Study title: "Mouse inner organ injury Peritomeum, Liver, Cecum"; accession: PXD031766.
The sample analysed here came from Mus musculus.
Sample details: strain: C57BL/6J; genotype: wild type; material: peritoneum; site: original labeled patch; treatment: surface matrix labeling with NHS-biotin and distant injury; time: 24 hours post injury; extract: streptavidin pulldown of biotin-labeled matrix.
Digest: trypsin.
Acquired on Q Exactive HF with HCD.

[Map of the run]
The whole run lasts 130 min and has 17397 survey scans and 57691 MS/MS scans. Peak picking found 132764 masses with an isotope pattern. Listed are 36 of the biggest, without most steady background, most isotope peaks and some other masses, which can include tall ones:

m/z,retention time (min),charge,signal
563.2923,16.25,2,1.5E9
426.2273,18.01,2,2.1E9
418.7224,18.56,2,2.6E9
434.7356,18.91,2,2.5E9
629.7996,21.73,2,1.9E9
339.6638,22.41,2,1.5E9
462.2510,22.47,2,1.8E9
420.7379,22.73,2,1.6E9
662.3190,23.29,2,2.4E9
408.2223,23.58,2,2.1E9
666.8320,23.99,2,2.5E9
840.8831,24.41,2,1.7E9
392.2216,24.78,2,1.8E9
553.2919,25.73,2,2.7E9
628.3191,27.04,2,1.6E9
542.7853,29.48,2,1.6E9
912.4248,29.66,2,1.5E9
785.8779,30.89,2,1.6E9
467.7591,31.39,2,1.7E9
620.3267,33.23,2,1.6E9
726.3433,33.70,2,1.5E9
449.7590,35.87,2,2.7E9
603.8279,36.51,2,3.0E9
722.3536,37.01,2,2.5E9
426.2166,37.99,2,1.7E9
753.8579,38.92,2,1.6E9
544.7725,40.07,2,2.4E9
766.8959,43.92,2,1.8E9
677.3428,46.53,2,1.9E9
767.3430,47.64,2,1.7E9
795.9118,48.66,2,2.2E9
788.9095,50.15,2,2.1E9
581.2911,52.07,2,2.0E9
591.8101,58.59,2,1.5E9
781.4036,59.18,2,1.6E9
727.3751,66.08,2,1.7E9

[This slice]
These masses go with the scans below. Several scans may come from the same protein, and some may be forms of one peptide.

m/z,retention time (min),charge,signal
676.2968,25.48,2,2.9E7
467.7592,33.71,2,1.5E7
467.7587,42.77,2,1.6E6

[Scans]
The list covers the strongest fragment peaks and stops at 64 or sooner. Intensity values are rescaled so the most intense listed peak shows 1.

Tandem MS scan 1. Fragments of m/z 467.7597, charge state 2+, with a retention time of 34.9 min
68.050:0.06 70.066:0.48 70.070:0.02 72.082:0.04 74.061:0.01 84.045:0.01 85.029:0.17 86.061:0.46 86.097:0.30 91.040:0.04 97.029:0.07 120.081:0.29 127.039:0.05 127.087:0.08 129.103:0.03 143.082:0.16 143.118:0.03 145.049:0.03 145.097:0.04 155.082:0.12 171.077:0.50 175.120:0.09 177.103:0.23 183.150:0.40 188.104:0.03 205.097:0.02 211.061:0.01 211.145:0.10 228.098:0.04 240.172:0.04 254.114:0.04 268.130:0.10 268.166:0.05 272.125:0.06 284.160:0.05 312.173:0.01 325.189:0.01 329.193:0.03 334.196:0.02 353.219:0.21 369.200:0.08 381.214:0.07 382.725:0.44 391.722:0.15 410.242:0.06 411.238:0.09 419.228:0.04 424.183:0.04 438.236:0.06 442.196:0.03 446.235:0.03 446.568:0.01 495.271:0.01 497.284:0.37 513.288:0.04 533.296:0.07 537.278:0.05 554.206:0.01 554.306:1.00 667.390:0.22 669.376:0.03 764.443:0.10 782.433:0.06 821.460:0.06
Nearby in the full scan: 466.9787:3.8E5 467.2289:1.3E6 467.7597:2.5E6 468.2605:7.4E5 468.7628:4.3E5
Best hit: no reliable match

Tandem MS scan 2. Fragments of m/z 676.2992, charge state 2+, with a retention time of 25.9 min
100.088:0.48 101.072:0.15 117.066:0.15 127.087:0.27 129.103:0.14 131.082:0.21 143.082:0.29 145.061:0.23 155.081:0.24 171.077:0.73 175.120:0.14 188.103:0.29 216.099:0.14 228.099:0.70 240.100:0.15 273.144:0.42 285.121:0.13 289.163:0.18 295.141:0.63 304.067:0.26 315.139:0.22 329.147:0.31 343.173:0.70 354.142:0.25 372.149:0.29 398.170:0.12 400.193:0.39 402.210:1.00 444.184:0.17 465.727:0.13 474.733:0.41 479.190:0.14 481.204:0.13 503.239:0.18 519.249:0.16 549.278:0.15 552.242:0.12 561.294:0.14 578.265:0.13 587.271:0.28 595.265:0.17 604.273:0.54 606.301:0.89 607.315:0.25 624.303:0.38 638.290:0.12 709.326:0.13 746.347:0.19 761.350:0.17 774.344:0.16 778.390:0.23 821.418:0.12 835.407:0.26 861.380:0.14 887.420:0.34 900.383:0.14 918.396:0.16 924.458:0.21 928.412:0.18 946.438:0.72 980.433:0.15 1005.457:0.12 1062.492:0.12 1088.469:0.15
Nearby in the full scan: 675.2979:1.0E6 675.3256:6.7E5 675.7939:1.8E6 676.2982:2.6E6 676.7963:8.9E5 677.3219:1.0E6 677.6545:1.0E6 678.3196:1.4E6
Best hit: not identified

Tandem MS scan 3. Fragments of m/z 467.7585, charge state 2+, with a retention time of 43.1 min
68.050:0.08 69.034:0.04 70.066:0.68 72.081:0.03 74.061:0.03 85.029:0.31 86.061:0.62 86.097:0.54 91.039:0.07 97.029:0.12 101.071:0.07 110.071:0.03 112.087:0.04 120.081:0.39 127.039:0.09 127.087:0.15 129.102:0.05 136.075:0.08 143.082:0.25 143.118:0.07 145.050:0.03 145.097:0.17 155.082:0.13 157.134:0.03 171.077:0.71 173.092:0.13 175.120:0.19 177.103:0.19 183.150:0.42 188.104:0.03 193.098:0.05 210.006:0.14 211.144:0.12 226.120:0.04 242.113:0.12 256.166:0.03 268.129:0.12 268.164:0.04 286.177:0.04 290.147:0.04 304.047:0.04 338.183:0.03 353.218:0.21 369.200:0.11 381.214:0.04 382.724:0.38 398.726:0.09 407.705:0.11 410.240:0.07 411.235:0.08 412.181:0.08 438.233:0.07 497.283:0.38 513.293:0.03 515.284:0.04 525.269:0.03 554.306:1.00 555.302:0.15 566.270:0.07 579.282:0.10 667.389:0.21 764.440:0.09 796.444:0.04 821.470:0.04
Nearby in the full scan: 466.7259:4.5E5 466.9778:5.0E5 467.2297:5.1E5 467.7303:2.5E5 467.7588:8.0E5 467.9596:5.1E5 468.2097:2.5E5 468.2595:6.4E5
Best hit: unknown

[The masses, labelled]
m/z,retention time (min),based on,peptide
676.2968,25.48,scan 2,unassigned
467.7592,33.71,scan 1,unassigned
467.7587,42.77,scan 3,unassigned